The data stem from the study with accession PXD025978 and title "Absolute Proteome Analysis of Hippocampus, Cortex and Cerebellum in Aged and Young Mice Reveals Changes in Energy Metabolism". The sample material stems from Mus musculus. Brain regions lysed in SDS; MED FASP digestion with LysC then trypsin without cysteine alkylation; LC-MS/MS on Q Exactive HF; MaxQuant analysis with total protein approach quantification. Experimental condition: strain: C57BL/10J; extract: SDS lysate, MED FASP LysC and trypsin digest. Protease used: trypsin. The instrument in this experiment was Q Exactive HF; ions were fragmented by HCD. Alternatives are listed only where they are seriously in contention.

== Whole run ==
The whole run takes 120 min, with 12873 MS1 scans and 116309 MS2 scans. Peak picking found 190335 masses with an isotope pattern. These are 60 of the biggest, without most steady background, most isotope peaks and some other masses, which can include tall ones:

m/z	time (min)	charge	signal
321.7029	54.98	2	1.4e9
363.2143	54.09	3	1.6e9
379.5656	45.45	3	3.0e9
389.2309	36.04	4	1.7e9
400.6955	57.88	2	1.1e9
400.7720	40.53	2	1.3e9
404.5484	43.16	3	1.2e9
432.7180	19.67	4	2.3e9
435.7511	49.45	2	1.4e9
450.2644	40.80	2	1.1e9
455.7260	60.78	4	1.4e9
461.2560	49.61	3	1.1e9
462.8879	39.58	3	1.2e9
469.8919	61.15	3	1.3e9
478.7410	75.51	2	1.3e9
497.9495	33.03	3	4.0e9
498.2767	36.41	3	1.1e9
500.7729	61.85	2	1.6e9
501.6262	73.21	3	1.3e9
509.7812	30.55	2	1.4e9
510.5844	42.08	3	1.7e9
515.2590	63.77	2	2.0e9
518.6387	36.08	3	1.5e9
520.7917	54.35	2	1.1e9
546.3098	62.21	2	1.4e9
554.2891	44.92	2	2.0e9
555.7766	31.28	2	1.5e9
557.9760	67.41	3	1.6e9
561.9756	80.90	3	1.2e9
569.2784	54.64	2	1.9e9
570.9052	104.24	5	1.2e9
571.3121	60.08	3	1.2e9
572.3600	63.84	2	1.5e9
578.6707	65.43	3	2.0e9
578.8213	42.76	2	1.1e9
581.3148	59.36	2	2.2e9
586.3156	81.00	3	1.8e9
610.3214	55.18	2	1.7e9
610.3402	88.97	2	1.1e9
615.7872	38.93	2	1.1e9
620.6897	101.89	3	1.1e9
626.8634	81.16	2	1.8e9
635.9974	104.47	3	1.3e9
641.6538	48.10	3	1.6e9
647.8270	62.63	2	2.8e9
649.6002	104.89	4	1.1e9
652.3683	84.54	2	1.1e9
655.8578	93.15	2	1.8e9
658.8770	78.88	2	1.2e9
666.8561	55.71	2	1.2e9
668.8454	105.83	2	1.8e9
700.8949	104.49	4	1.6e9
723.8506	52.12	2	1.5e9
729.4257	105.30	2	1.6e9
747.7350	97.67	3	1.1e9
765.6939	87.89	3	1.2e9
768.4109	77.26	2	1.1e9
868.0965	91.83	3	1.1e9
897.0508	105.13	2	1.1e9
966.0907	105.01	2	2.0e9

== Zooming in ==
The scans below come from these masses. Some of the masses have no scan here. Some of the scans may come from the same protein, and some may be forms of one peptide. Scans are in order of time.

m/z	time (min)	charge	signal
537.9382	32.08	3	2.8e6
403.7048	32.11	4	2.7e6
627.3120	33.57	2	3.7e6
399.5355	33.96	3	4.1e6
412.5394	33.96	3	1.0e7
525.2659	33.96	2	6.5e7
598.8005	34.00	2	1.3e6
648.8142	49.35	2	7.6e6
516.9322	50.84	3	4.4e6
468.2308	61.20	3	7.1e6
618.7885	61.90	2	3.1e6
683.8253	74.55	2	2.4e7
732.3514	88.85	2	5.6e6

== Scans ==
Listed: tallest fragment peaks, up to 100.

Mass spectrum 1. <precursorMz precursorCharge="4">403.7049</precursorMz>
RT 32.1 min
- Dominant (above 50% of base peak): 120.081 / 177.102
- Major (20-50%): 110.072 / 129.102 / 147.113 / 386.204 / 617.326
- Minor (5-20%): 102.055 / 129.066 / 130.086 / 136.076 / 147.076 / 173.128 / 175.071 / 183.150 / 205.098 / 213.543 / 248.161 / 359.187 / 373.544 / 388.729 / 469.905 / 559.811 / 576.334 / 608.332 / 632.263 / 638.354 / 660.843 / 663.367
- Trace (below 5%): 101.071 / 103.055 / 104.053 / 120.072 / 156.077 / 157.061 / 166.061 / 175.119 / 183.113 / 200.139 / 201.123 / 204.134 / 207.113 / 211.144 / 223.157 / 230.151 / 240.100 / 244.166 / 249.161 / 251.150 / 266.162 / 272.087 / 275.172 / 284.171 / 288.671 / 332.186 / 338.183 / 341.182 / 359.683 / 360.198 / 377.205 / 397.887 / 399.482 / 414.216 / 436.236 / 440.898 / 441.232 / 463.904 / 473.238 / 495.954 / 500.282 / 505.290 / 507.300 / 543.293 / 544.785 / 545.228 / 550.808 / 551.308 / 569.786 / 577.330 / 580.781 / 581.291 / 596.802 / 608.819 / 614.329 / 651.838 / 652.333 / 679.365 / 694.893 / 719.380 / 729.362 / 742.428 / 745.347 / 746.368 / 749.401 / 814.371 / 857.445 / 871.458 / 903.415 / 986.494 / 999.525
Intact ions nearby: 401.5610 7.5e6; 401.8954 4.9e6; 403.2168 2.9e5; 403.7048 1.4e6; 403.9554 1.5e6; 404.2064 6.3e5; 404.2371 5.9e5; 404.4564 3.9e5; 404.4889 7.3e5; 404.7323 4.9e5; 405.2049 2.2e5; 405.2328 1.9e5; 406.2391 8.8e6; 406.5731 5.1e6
Fragment ions:
147.113  y1
248.161  y2
377.205  y3
576.334  y5
288.671  y5(2+)
663.367  y6
332.186  y6(2+)
388.729  y7(2+)
559.811  y10(2+)
373.544  y10(3+)
617.326  y11(2+)
660.843  y12(2+)
440.898  y12(3+)
469.905  y13(3+)
205.098  b2
129.102  y1-H2O
130.086  y1-NH3
230.151  y2-H2O
359.187  y3-H2O
550.808  y10-H2O(2+)
608.819  y11-NH3(2+)
651.838  y12-H2O(2+)
652.333  y12-NH3(2+)
177.102  a2
147.076  SS-CO internal
157.061  SS-H2O internal
173.128  LS-CO internal
175.071  SS internal
183.113  LS-H2O internal
200.139  AK internal
201.123  LS internal
102.055  imm. E
120.081  imm. F
441.232  y12(3+) M+1
551.308  y10-H2O(2+) M+1
Putative peptide: GFSSDARDLSAKETK (confidence 99%)
Protein: Parvalbumin alpha (Pvalb, P32848)

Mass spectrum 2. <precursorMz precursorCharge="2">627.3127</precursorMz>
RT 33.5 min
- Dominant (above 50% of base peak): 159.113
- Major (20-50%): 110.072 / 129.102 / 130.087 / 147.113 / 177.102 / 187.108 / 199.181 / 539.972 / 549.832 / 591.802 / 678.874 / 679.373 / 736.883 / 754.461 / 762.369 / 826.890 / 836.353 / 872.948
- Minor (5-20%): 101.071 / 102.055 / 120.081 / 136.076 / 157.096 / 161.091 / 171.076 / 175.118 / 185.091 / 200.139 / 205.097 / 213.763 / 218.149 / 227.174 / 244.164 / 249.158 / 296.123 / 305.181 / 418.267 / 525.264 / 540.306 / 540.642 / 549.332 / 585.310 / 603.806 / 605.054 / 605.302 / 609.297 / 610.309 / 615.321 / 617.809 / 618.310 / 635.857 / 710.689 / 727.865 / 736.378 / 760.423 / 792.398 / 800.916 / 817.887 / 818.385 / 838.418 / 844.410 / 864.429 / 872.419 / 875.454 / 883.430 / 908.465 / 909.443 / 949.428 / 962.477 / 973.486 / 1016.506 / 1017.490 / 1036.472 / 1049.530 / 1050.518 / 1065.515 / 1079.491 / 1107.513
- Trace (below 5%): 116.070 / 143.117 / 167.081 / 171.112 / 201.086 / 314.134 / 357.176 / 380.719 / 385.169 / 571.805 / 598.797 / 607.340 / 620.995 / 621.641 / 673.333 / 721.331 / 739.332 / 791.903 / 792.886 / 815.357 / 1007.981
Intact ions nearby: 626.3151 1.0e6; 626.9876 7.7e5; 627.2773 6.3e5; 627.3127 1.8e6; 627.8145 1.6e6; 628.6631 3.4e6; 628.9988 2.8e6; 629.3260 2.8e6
Against scan 1, this peptide measures about 358.18 Da lighter. Recurring here: that scan's b2 and y1. Shifted by that mass, divided by the ion's charge: that scan's y5 to 218.149 (y2 here), y6 to 305.181 (y3 here), y10(2+) to 380.719 (y7(2+) here).
Fragment ions:
147.113  y1
218.149  y2
305.181  y3
418.267  y4
760.423  y7
380.719  y7(2+)
875.454  y8
962.477  y9
1049.530  y10
525.264  y10(2+)
598.797  y11(2+)
205.097  b2
721.331  b7
836.353  b8
949.428  b9
1036.472  b10
1107.513  b11
129.102  y1-H2O
130.087  y1-NH3
200.139  y2-H2O
177.102  a2
618.310  precursor-H2O(2+)
120.081  imm. F
Putative peptide: GFSSDARDLSAK (confidence 99%)
Protein: Parvalbumin alpha (Pvalb, P32848)

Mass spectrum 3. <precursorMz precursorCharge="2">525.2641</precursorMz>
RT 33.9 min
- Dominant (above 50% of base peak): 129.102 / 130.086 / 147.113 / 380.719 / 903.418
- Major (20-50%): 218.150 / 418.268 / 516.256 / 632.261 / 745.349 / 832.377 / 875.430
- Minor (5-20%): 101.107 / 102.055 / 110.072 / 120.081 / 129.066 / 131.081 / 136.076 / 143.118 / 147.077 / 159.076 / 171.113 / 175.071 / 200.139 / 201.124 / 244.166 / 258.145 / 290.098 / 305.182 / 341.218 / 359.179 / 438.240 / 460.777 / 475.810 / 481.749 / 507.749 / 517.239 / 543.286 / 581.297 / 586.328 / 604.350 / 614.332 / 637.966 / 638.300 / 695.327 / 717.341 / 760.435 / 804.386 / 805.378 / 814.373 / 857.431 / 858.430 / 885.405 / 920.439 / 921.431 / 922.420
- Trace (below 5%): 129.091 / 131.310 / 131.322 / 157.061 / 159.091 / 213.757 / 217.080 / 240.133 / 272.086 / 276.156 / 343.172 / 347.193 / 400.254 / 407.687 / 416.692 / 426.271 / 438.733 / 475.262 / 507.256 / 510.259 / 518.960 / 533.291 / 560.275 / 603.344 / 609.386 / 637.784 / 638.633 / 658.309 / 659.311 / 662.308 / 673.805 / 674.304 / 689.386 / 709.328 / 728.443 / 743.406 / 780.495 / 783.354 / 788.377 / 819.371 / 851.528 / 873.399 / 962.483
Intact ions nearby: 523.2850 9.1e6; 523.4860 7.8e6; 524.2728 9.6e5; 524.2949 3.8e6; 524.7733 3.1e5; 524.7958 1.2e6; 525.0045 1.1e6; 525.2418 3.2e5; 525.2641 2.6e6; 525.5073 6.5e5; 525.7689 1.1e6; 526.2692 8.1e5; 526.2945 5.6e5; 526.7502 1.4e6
Compared with scan 2, the neutral mass is about 204.10 Da lighter. The peaks in common include scan 2's y1, y2, y3, y4, y7, y7(2+) and y9. Shifted by that mass: scan 2's b7 to 517.239 (b5 here), b8 to 632.261 (b6 here), b10 to 832.377 (b8 here), b11 to 903.418 (b9 here).
Fragment ions:
147.113  y1
218.150  y2
305.182  y3
418.268  y4
533.291  y5
689.386  y6
760.435  y7
380.719  y7(2+)
438.240  y8(2+)
962.483  y9
481.749  y9(2+)
175.071  b2
290.098  b3
517.239  b5
632.261  b6
745.349  b7
832.377  b8
416.692  b8(2+)
903.418  b9
129.102  y1-H2O
130.086  y1-NH3
200.139  y2-H2O
201.124  y2-NH3
400.254  y4-H2O
258.145  y5-H2O(2+)
743.406  y7-NH3
857.431  y8-H2O
858.430  y8-NH3
157.061  b2-H2O
272.086  b3-H2O
814.373  b8-H2O
407.687  b8-H2O(2+)
885.405  b9-H2O
147.077  a2
804.386  a8
516.256  precursor-H2O(2+)
131.081  SA-CO internal
159.076  SA internal
343.172  DAR internal
101.107  imm. K
Putative peptide: SSDARDLSAK (confidence 99%)
Protein: Parvalbumin alpha (Pvalb, P32848)

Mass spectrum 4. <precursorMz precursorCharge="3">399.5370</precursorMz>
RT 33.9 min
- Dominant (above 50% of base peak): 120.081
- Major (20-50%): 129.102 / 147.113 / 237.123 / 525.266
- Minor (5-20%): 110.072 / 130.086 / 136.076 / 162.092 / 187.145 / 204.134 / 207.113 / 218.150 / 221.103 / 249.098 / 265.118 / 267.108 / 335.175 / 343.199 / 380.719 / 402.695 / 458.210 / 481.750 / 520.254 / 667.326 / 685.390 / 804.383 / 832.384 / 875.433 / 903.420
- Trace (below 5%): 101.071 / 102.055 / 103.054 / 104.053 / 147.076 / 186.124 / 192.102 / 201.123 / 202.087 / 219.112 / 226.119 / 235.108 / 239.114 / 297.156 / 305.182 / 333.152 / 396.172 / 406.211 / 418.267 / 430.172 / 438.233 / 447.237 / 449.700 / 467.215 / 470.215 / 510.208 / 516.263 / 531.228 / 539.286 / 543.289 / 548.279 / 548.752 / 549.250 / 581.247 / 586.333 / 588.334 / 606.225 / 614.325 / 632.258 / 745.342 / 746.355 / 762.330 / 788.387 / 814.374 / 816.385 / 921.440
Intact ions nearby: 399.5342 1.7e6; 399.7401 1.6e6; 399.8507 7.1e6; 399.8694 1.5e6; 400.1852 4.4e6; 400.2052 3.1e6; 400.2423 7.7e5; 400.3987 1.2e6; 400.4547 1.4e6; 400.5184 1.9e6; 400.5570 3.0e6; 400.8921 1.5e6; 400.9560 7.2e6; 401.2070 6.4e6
Against scan 2, this peptide measures about 57.02 Da lighter. Recurring here: that scan's y1, y2, y3, y4, y7(2+) and y10(2+).
Fragment ions:
147.113  y1
218.150  y2
305.182  y3
418.267  y4
380.719  y7(2+)
438.233  y8(2+)
481.750  y9(2+)
525.266  y10(2+)
235.108  b2
129.102  y1-H2O
130.086  y1-NH3
201.123  y2-NH3
516.263  y5-NH3
207.113  a2
120.081  imm. F
Putative peptide: FSSDARDLSAK (confidence 99%)
Protein: Parvalbumin alpha (Pvalb, P32848)

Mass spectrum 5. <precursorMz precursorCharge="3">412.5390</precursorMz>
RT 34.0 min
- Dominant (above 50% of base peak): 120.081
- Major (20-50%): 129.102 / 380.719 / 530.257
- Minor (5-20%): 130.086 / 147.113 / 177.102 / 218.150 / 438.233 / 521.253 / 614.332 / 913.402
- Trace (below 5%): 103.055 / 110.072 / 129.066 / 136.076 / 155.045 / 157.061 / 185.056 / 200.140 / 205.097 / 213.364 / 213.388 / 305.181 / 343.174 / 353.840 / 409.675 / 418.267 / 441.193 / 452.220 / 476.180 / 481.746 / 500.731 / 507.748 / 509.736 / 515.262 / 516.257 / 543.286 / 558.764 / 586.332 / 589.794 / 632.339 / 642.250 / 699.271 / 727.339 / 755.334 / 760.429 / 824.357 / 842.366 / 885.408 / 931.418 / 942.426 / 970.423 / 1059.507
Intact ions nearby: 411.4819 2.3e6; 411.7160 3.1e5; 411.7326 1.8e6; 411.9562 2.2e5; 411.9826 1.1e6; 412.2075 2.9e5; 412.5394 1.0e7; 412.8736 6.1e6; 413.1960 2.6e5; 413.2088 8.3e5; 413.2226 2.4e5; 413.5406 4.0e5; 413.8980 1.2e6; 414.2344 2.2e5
Relative to scan 2, the neutral mass is about 18.02 Da lighter. The peaks in common include that scan's b2, y1, y2, y3, y4, y7 and y7(2+). Moved by the same mass, divided by the ion's charge: that scan's b9 to 931.418, y10(2+) to 516.257, y11(2+) to 589.794.
Fragment ions:
147.113  y1
218.150  y2
305.181  y3
418.267  y4
760.429  y7
380.719  y7(2+)
438.233  y8(2+)
481.746  y9(2+)
516.257  y10(2+)
589.794  y11(2+)
205.097  b2
476.180  b5
409.675  b8(2+)
931.418  b9
509.736  b10(2+)
129.102  y1-H2O
130.086  y1-NH3
200.140  y2-H2O
507.748  y10-NH3(2+)
500.731  b10-H2O(2+)
177.102  a2
129.066  S(-18.01)S-CO internal
157.061  S(-18.01)S internal
343.174  DAR internal
120.081  imm. F
Putative peptide: GFS(-18.01)SDARDLSAK (confidence 80%); alternatively GFSS(-18.01)DARDLSAK (confidence 5%)
Protein: Parvalbumin alpha (Pvalb, P32848)

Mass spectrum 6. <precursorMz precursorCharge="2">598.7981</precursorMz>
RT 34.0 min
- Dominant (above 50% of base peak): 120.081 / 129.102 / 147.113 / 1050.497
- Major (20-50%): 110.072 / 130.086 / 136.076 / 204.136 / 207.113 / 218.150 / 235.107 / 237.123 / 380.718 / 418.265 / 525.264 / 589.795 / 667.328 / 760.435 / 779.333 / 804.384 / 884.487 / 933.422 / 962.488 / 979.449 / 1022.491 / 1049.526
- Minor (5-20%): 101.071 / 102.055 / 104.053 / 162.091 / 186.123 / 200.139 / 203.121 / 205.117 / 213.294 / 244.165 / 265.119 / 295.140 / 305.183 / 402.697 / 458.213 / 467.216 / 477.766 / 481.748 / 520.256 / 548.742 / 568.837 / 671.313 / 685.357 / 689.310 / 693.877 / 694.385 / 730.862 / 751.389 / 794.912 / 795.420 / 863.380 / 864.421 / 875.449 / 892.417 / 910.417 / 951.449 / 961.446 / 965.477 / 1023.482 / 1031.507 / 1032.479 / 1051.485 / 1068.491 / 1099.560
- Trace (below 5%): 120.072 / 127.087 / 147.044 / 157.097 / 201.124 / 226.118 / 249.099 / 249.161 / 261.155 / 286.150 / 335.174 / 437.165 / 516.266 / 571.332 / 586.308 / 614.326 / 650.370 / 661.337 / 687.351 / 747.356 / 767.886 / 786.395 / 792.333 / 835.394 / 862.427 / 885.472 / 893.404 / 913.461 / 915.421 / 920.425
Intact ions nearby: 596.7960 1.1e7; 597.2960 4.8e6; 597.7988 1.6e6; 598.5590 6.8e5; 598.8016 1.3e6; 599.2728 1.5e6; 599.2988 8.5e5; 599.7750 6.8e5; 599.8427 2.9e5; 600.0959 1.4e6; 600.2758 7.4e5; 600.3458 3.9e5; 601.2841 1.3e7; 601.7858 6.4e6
The same neutral mass as scan 4, at another charge and at about the same time. Recurring here: scan 4's b2, y1, y2, y3, y4, y7(2+), y9(2+) and y10(2+).
Fragment ions:
147.113  y1
218.150  y2
305.183  y3
418.265  y4
760.435  y7
380.718  y7(2+)
875.449  y8
962.488  y9
481.748  y9(2+)
1049.526  y10
525.264  y10(2+)
235.107  b2
437.165  b4
779.333  b7
892.417  b8
979.449  b9
1050.497  b10
129.102  y1-H2O
130.086  y1-NH3
200.139  y2-H2O
201.124  y2-NH3
516.266  y5-NH3
1031.507  y10-H2O
961.446  b9-H2O
1032.479  b10-H2O
207.113  a2
864.421  a8
951.449  a9
1022.491  a10
589.795  precursor-H2O(2+)
120.081  imm. F
Putative peptide: FSSDARDLSAK (confidence 99%)
Protein: Parvalbumin alpha (Pvalb, P32848)

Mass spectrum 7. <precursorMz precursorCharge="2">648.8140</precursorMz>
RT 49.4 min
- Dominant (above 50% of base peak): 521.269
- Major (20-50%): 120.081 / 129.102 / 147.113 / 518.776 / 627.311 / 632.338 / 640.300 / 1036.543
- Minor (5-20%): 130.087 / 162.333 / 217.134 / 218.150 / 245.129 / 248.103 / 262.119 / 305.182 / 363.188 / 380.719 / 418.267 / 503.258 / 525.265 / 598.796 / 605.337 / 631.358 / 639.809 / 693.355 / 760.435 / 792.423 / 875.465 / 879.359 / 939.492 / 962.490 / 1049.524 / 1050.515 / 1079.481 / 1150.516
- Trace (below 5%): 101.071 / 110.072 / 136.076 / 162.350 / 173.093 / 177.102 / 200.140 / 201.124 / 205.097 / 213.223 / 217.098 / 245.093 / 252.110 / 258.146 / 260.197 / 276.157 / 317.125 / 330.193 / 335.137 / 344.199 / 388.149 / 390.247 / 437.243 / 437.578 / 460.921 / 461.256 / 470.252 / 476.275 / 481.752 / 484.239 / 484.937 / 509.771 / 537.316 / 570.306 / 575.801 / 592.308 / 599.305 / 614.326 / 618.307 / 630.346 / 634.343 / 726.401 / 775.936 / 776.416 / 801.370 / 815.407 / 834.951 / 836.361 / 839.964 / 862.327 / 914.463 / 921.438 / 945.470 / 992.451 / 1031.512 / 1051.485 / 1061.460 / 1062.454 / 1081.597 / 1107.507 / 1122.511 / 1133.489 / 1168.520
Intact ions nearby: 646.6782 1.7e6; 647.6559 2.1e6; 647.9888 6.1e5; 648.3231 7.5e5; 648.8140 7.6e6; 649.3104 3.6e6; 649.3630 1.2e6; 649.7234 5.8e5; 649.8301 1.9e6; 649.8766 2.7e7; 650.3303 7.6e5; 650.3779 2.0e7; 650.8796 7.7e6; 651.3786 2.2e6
Against scan 2, this peptide measures about 43.00 Da heavier. Shared peaks include scan 2's y4, y7, y7(2+), y8, y9, y10, y10(2+) and y11(2+). Shifted by that mass: that scan's b2 to 248.103, b8 to 879.359, b9 to 992.451, b10 to 1079.481, b11 to 1150.516.
Fragment ions:
147.113  y1
218.150  y2
305.182  y3
418.267  y4
760.435  y7
380.719  y7(2+)
875.465  y8
962.490  y9
481.752  y9(2+)
1049.524  y10
525.265  y10(2+)
598.796  y11(2+)
248.103  b2
335.137  b3
879.359  b8
992.451  b9
1079.481  b10
1150.516  b11
129.102  y1-H2O
130.087  y1-NH3
200.140  y2-H2O
201.124  y2-NH3
945.470  y9-NH3
1031.512  y10-H2O
317.125  b3-H2O
862.327  b8-NH3
1061.460  b10-H2O
1062.454  b10-NH3
1133.489  b11-NH3
1051.485  a10
639.809  precursor-H2O(2+)
640.300  precursor-NH3(2+)
120.081  imm. F
Putative peptide: (+43.01)-GFSSDARDLSAK (confidence 85%)
Protein: Parvalbumin alpha (Pvalb, P32848)

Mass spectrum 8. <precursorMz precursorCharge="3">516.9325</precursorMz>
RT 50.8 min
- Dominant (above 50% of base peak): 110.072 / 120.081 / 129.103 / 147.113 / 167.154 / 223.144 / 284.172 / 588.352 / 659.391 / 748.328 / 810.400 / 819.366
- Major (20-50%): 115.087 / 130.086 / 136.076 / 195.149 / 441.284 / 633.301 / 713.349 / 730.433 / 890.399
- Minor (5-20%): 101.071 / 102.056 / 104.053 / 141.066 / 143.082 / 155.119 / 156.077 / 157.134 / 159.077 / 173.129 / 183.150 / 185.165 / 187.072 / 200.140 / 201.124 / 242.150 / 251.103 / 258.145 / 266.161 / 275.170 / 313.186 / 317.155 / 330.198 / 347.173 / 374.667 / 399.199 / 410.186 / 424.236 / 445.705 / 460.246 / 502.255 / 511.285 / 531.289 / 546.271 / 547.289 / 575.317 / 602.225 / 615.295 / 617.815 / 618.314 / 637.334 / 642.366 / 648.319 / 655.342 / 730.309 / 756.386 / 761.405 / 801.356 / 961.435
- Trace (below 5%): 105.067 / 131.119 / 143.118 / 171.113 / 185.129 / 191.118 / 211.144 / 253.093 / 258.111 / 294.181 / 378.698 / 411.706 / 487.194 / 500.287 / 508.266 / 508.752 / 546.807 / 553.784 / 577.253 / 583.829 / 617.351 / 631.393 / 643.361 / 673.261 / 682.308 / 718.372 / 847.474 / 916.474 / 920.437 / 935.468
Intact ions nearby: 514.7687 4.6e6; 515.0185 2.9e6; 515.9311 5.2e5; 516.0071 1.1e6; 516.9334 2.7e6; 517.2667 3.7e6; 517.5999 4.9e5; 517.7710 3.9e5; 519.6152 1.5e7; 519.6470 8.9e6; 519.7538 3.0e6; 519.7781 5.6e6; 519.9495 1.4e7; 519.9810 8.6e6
Fragment ions:
147.113  y1
284.172  y2
399.199  y3
546.271  y4
633.301  y5
317.155  y5(2+)
748.328  y6
374.667  y6(2+)
819.366  y7
410.186  y7(2+)
890.399  y8
445.705  y8(2+)
961.435  y9
200.140  b2
441.284  b5
588.352  b6
659.391  b7
330.198  b7(2+)
730.433  b8
129.103  y1-H2O
130.086  y1-NH3
266.161  y2-H2O
615.295  y5-H2O
730.309  y6-H2O
801.356  y7-H2O
642.366  b7-NH3
631.393  a7
115.087  AA-CO internal
143.082  AA internal
143.118  IG-CO internal
157.134  AI-CO internal
159.077  AD-CO internal
171.113  IG internal
185.129  AI internal
187.072  AD internal
242.150  AIG internal
253.093  DH internal
258.111  AAD internal
313.186  AIGA internal
347.173  GAFA internal
487.194  SFDH internal
110.072  imm. H
120.081  imm. F
Putative peptide: KAIGAFAAADSFDHK (confidence 99%)
Protein: Parvalbumin alpha (Pvalb, P32848)

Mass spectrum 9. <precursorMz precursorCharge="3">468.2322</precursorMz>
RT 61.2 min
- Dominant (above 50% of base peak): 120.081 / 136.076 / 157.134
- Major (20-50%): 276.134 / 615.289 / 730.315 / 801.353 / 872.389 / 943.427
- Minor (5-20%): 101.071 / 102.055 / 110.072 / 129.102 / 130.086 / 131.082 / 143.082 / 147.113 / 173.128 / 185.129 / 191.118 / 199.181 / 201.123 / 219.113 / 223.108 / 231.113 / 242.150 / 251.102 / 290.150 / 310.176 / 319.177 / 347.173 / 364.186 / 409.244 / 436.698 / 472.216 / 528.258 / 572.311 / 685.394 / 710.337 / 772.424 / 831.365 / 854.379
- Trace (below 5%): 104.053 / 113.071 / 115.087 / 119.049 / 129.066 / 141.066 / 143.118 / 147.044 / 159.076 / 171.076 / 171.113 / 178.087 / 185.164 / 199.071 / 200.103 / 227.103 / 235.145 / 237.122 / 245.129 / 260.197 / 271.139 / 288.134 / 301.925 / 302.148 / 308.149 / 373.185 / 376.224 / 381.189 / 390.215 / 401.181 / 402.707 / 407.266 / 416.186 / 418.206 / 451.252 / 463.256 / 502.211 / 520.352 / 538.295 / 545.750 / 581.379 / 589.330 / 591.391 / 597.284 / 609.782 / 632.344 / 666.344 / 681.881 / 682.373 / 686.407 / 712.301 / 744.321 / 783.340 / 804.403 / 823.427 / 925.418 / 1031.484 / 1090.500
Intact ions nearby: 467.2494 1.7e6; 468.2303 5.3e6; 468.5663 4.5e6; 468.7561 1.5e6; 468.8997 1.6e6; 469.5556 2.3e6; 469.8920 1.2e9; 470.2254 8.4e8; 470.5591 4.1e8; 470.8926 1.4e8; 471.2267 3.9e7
Fragment ions:
147.113  y1
381.189  y3
528.258  y4
615.289  y5
308.149  y5(2+)
730.315  y6
801.353  y7
401.181  y7(2+)
872.389  y8
436.698  y8(2+)
943.427  y9
472.216  y9(2+)
1090.500  y10
545.750  y10(2+)
609.782  y12(2+)
185.129  b2
242.150  b3
129.102  y1-H2O
130.086  y1-NH3
597.284  y5-H2O
712.301  y6-H2O
783.340  y7-H2O
854.379  y8-H2O
925.418  y9-H2O
157.134  a2
101.071  GA-CO internal
115.087  AA-CO internal
129.066  GA internal
143.082  AA internal
143.118  IG-CO internal
171.113  IG internal
191.118  AF-CO internal
219.113  AF internal
276.134  GAF internal
290.150  AFA internal
347.173  GAFA internal
110.072  imm. H
120.081  imm. F
Putative peptide: AIGAFAAADSFD(-18.01)HK (confidence 85%)
Protein: Parvalbumin alpha (Pvalb, P32848)

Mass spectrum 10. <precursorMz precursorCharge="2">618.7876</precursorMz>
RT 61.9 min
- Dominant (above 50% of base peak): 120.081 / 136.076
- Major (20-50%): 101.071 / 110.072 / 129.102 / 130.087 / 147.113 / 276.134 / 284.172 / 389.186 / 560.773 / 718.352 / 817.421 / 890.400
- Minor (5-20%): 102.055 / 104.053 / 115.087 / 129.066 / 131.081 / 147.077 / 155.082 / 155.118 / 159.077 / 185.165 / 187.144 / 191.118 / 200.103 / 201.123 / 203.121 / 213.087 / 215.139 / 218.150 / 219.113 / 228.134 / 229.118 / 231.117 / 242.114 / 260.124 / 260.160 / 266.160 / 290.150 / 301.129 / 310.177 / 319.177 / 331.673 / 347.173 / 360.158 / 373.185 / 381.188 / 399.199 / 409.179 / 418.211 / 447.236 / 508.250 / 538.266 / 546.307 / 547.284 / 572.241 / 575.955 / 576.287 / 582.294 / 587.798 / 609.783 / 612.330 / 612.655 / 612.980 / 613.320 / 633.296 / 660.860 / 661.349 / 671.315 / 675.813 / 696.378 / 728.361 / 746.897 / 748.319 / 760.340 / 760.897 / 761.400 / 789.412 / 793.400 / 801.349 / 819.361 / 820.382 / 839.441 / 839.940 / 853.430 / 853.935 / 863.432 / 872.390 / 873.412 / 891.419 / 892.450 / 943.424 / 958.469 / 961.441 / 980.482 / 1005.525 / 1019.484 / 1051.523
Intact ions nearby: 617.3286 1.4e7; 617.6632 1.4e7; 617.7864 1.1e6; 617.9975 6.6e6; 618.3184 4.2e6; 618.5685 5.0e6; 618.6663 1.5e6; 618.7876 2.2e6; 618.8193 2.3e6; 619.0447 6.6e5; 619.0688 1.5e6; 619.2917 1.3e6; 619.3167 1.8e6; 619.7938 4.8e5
Relative to scan 8, the neutral mass is about 312.22 Da lighter. The peaks in common include scan 8's y1, y2, y3, y5, y6, y7, y8 and y9. Shifted by that mass: scan 8's b5 to 129.066 (b2 here), b6 to 276.134 (b3 here), b7 to 347.173 (b4 here), b8 to 418.211 (b5 here).
Fragment ions:
147.113  y1
284.172  y2
399.199  y3
633.296  y5
748.319  y6
819.361  y7
890.400  y8
961.441  y9
129.066  b2
276.134  b3
347.173  b4
418.211  b5
129.102  y1-H2O
130.087  y1-NH3
266.160  y2-H2O
381.188  y3-H2O
801.349  y7-H2O
872.390  y8-H2O
943.424  y9-H2O
101.071  a2
319.177  a4
609.783  precursor-H2O(2+)
290.150  AFA internal
110.072  imm. H
120.081  imm. F
Putative peptide: GAFAAADSFDHK (confidence 99%)
Protein: Parvalbumin alpha (Pvalb, P32848)

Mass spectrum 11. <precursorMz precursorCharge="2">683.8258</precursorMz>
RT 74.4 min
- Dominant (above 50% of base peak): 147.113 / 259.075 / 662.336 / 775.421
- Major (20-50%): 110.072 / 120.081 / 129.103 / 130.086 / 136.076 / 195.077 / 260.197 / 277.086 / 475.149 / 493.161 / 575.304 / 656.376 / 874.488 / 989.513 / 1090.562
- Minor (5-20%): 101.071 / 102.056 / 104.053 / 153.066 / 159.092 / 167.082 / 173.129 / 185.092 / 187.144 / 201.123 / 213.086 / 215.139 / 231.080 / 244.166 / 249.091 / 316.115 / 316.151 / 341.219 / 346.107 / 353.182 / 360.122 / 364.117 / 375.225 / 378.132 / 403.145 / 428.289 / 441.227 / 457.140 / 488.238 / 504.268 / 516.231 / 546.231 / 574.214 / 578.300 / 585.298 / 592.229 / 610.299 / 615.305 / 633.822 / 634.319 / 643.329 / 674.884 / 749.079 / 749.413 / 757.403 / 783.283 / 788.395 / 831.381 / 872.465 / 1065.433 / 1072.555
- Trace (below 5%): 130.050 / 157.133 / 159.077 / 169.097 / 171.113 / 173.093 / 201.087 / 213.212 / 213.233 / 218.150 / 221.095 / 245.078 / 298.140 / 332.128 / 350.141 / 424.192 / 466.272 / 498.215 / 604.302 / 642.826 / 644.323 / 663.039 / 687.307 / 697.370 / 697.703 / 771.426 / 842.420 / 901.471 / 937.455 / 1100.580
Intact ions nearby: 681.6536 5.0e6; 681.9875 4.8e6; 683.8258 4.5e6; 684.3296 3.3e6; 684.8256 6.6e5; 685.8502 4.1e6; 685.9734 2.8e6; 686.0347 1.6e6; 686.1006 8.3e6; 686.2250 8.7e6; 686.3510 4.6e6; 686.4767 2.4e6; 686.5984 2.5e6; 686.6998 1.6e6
Fragment ions:
147.113  y1
260.197  y2
375.225  y3
504.268  y4
575.304  y5
662.336  y6
775.421  y7
874.488  y8
989.513  y9
1090.562  y10
130.050  b1
277.086  b2
378.132  b3
493.161  b4
592.229  b5
129.103  y1-H2O
130.086  y1-NH3
644.323  y6-H2O
757.403  y7-H2O
1072.555  y10-H2O
610.299  y11-H2O(2+)
213.086  b2-CH4SO
259.075  b2-H2O
360.122  b3-H2O
475.149  b4-H2O
574.214  b5-H2O
687.307  b6-H2O
102.056  a1
249.091  a2
350.141  a3
159.077  SA internal
173.093  AE-CO internal
173.129  LS-CO internal
201.087  AE internal
201.123  LS internal
245.078  ED internal
298.140  TDV-H2O internal
316.115  AED internal
316.151  TDV internal
346.107  M(+15.99)TD-H2O internal
364.117  M(+15.99)TD internal
403.145  SAED internal
104.053  imm. M
Putative peptide: (+42.01)-SM(+15.99)TDVLSAEDIK (confidence 99%)
Protein: Parvalbumin alpha (Pvalb, P32848)

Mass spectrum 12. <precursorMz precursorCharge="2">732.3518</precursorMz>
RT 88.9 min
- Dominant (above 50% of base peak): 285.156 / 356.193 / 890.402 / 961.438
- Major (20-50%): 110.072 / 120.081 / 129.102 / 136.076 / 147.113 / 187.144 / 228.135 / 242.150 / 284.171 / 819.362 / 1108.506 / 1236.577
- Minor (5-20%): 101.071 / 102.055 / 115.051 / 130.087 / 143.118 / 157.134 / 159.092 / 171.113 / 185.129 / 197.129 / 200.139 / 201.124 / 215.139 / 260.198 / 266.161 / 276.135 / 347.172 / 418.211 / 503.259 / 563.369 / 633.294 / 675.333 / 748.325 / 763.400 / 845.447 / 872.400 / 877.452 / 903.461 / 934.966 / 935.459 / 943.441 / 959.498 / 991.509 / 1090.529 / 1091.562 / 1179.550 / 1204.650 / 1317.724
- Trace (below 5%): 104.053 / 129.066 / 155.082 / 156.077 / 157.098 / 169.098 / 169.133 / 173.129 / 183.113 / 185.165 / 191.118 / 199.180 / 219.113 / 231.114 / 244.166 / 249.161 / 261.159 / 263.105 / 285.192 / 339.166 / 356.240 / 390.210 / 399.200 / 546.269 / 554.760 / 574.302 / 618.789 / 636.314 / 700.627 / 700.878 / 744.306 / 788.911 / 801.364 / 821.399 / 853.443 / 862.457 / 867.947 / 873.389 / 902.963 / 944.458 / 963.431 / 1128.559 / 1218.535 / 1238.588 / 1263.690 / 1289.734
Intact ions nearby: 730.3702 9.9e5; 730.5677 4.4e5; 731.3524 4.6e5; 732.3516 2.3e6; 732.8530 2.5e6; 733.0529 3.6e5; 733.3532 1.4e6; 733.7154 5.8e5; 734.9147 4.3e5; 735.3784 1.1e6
Against scan 8, this peptide measures about 85.09 Da lighter. The peaks in common include that scan's y2, y3, y4, y5, y6, y7, y8 and y9. Shifted by that mass: that scan's b2 to 115.051 (b1 here), b5 to 356.193 (b4 here), b6 to 503.259 (b5 here), b7 to 574.302 (b6 here).
Fragment ions:
147.113  y1
284.171  y2
399.200  y3
546.269  y4
633.294  y5
748.325  y6
819.362  y7
890.402  y8
961.438  y9
1108.506  y10
554.760  y10(2+)
1179.550  y11
1236.577  y12
618.789  y12(2+)
675.333  y13(2+)
115.051  b1
228.135  b2
285.156  b3
356.193  b4
503.259  b5
574.302  b6
129.102  y1-H2O
130.087  y1-NH3
266.161  y2-H2O
801.364  y7-H2O
872.400  y8-H2O
873.389  y8-NH3
943.441  y9-H2O
1218.535  y12-H2O
200.139  a2
101.071  GA-CO internal
129.066  GA internal
143.118  IG-CO internal
171.113  IG internal
191.118  AF-CO internal
219.113  AF internal
242.150  IGA internal
263.105  FD internal
276.135  GAF internal
347.172  GAFA internal
110.072  imm. H
120.081  imm. F
Putative peptide: (+43.01)-AIGAFAAADSFDHK (confidence 90%)
Protein: Parvalbumin alpha (Pvalb, P32848)

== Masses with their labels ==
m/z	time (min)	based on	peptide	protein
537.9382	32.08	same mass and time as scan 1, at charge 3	GFSSDARDLSAKETK	Pvalb
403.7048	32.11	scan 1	GFSSDARDLSAKETK	Pvalb
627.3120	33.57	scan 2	GFSSDARDLSAK	Pvalb
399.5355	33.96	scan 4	FSSDARDLSAK	Pvalb
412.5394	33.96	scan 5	GFS(-18.01)SDARDLSAK (site uncertain)	Pvalb
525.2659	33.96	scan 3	SSDARDLSAK	Pvalb
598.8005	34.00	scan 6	FSSDARDLSAK	Pvalb
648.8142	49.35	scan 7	(+43.01)-GFSSDARDLSAK	Pvalb
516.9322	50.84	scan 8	KAIGAFAAADSFDHK	Pvalb
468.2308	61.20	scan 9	AIGAFAAADSFD(-18.01)HK	Pvalb
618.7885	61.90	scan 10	GAFAAADSFDHK	Pvalb
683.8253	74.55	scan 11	(+42.01)-SM(+15.99)TDVLSAEDIK	Pvalb
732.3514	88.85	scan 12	(+43.01)-AIGAFAAADSFDHK	Pvalb

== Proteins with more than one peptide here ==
- Scans 1, 2, 3, 4, 5, 6, 7, 8, 9, 10, 11 and 12: 8 peptides of Parvalbumin alpha (Pvalb, P32848). These scans cover residues 2-28 and 70-84 of its 110 residues.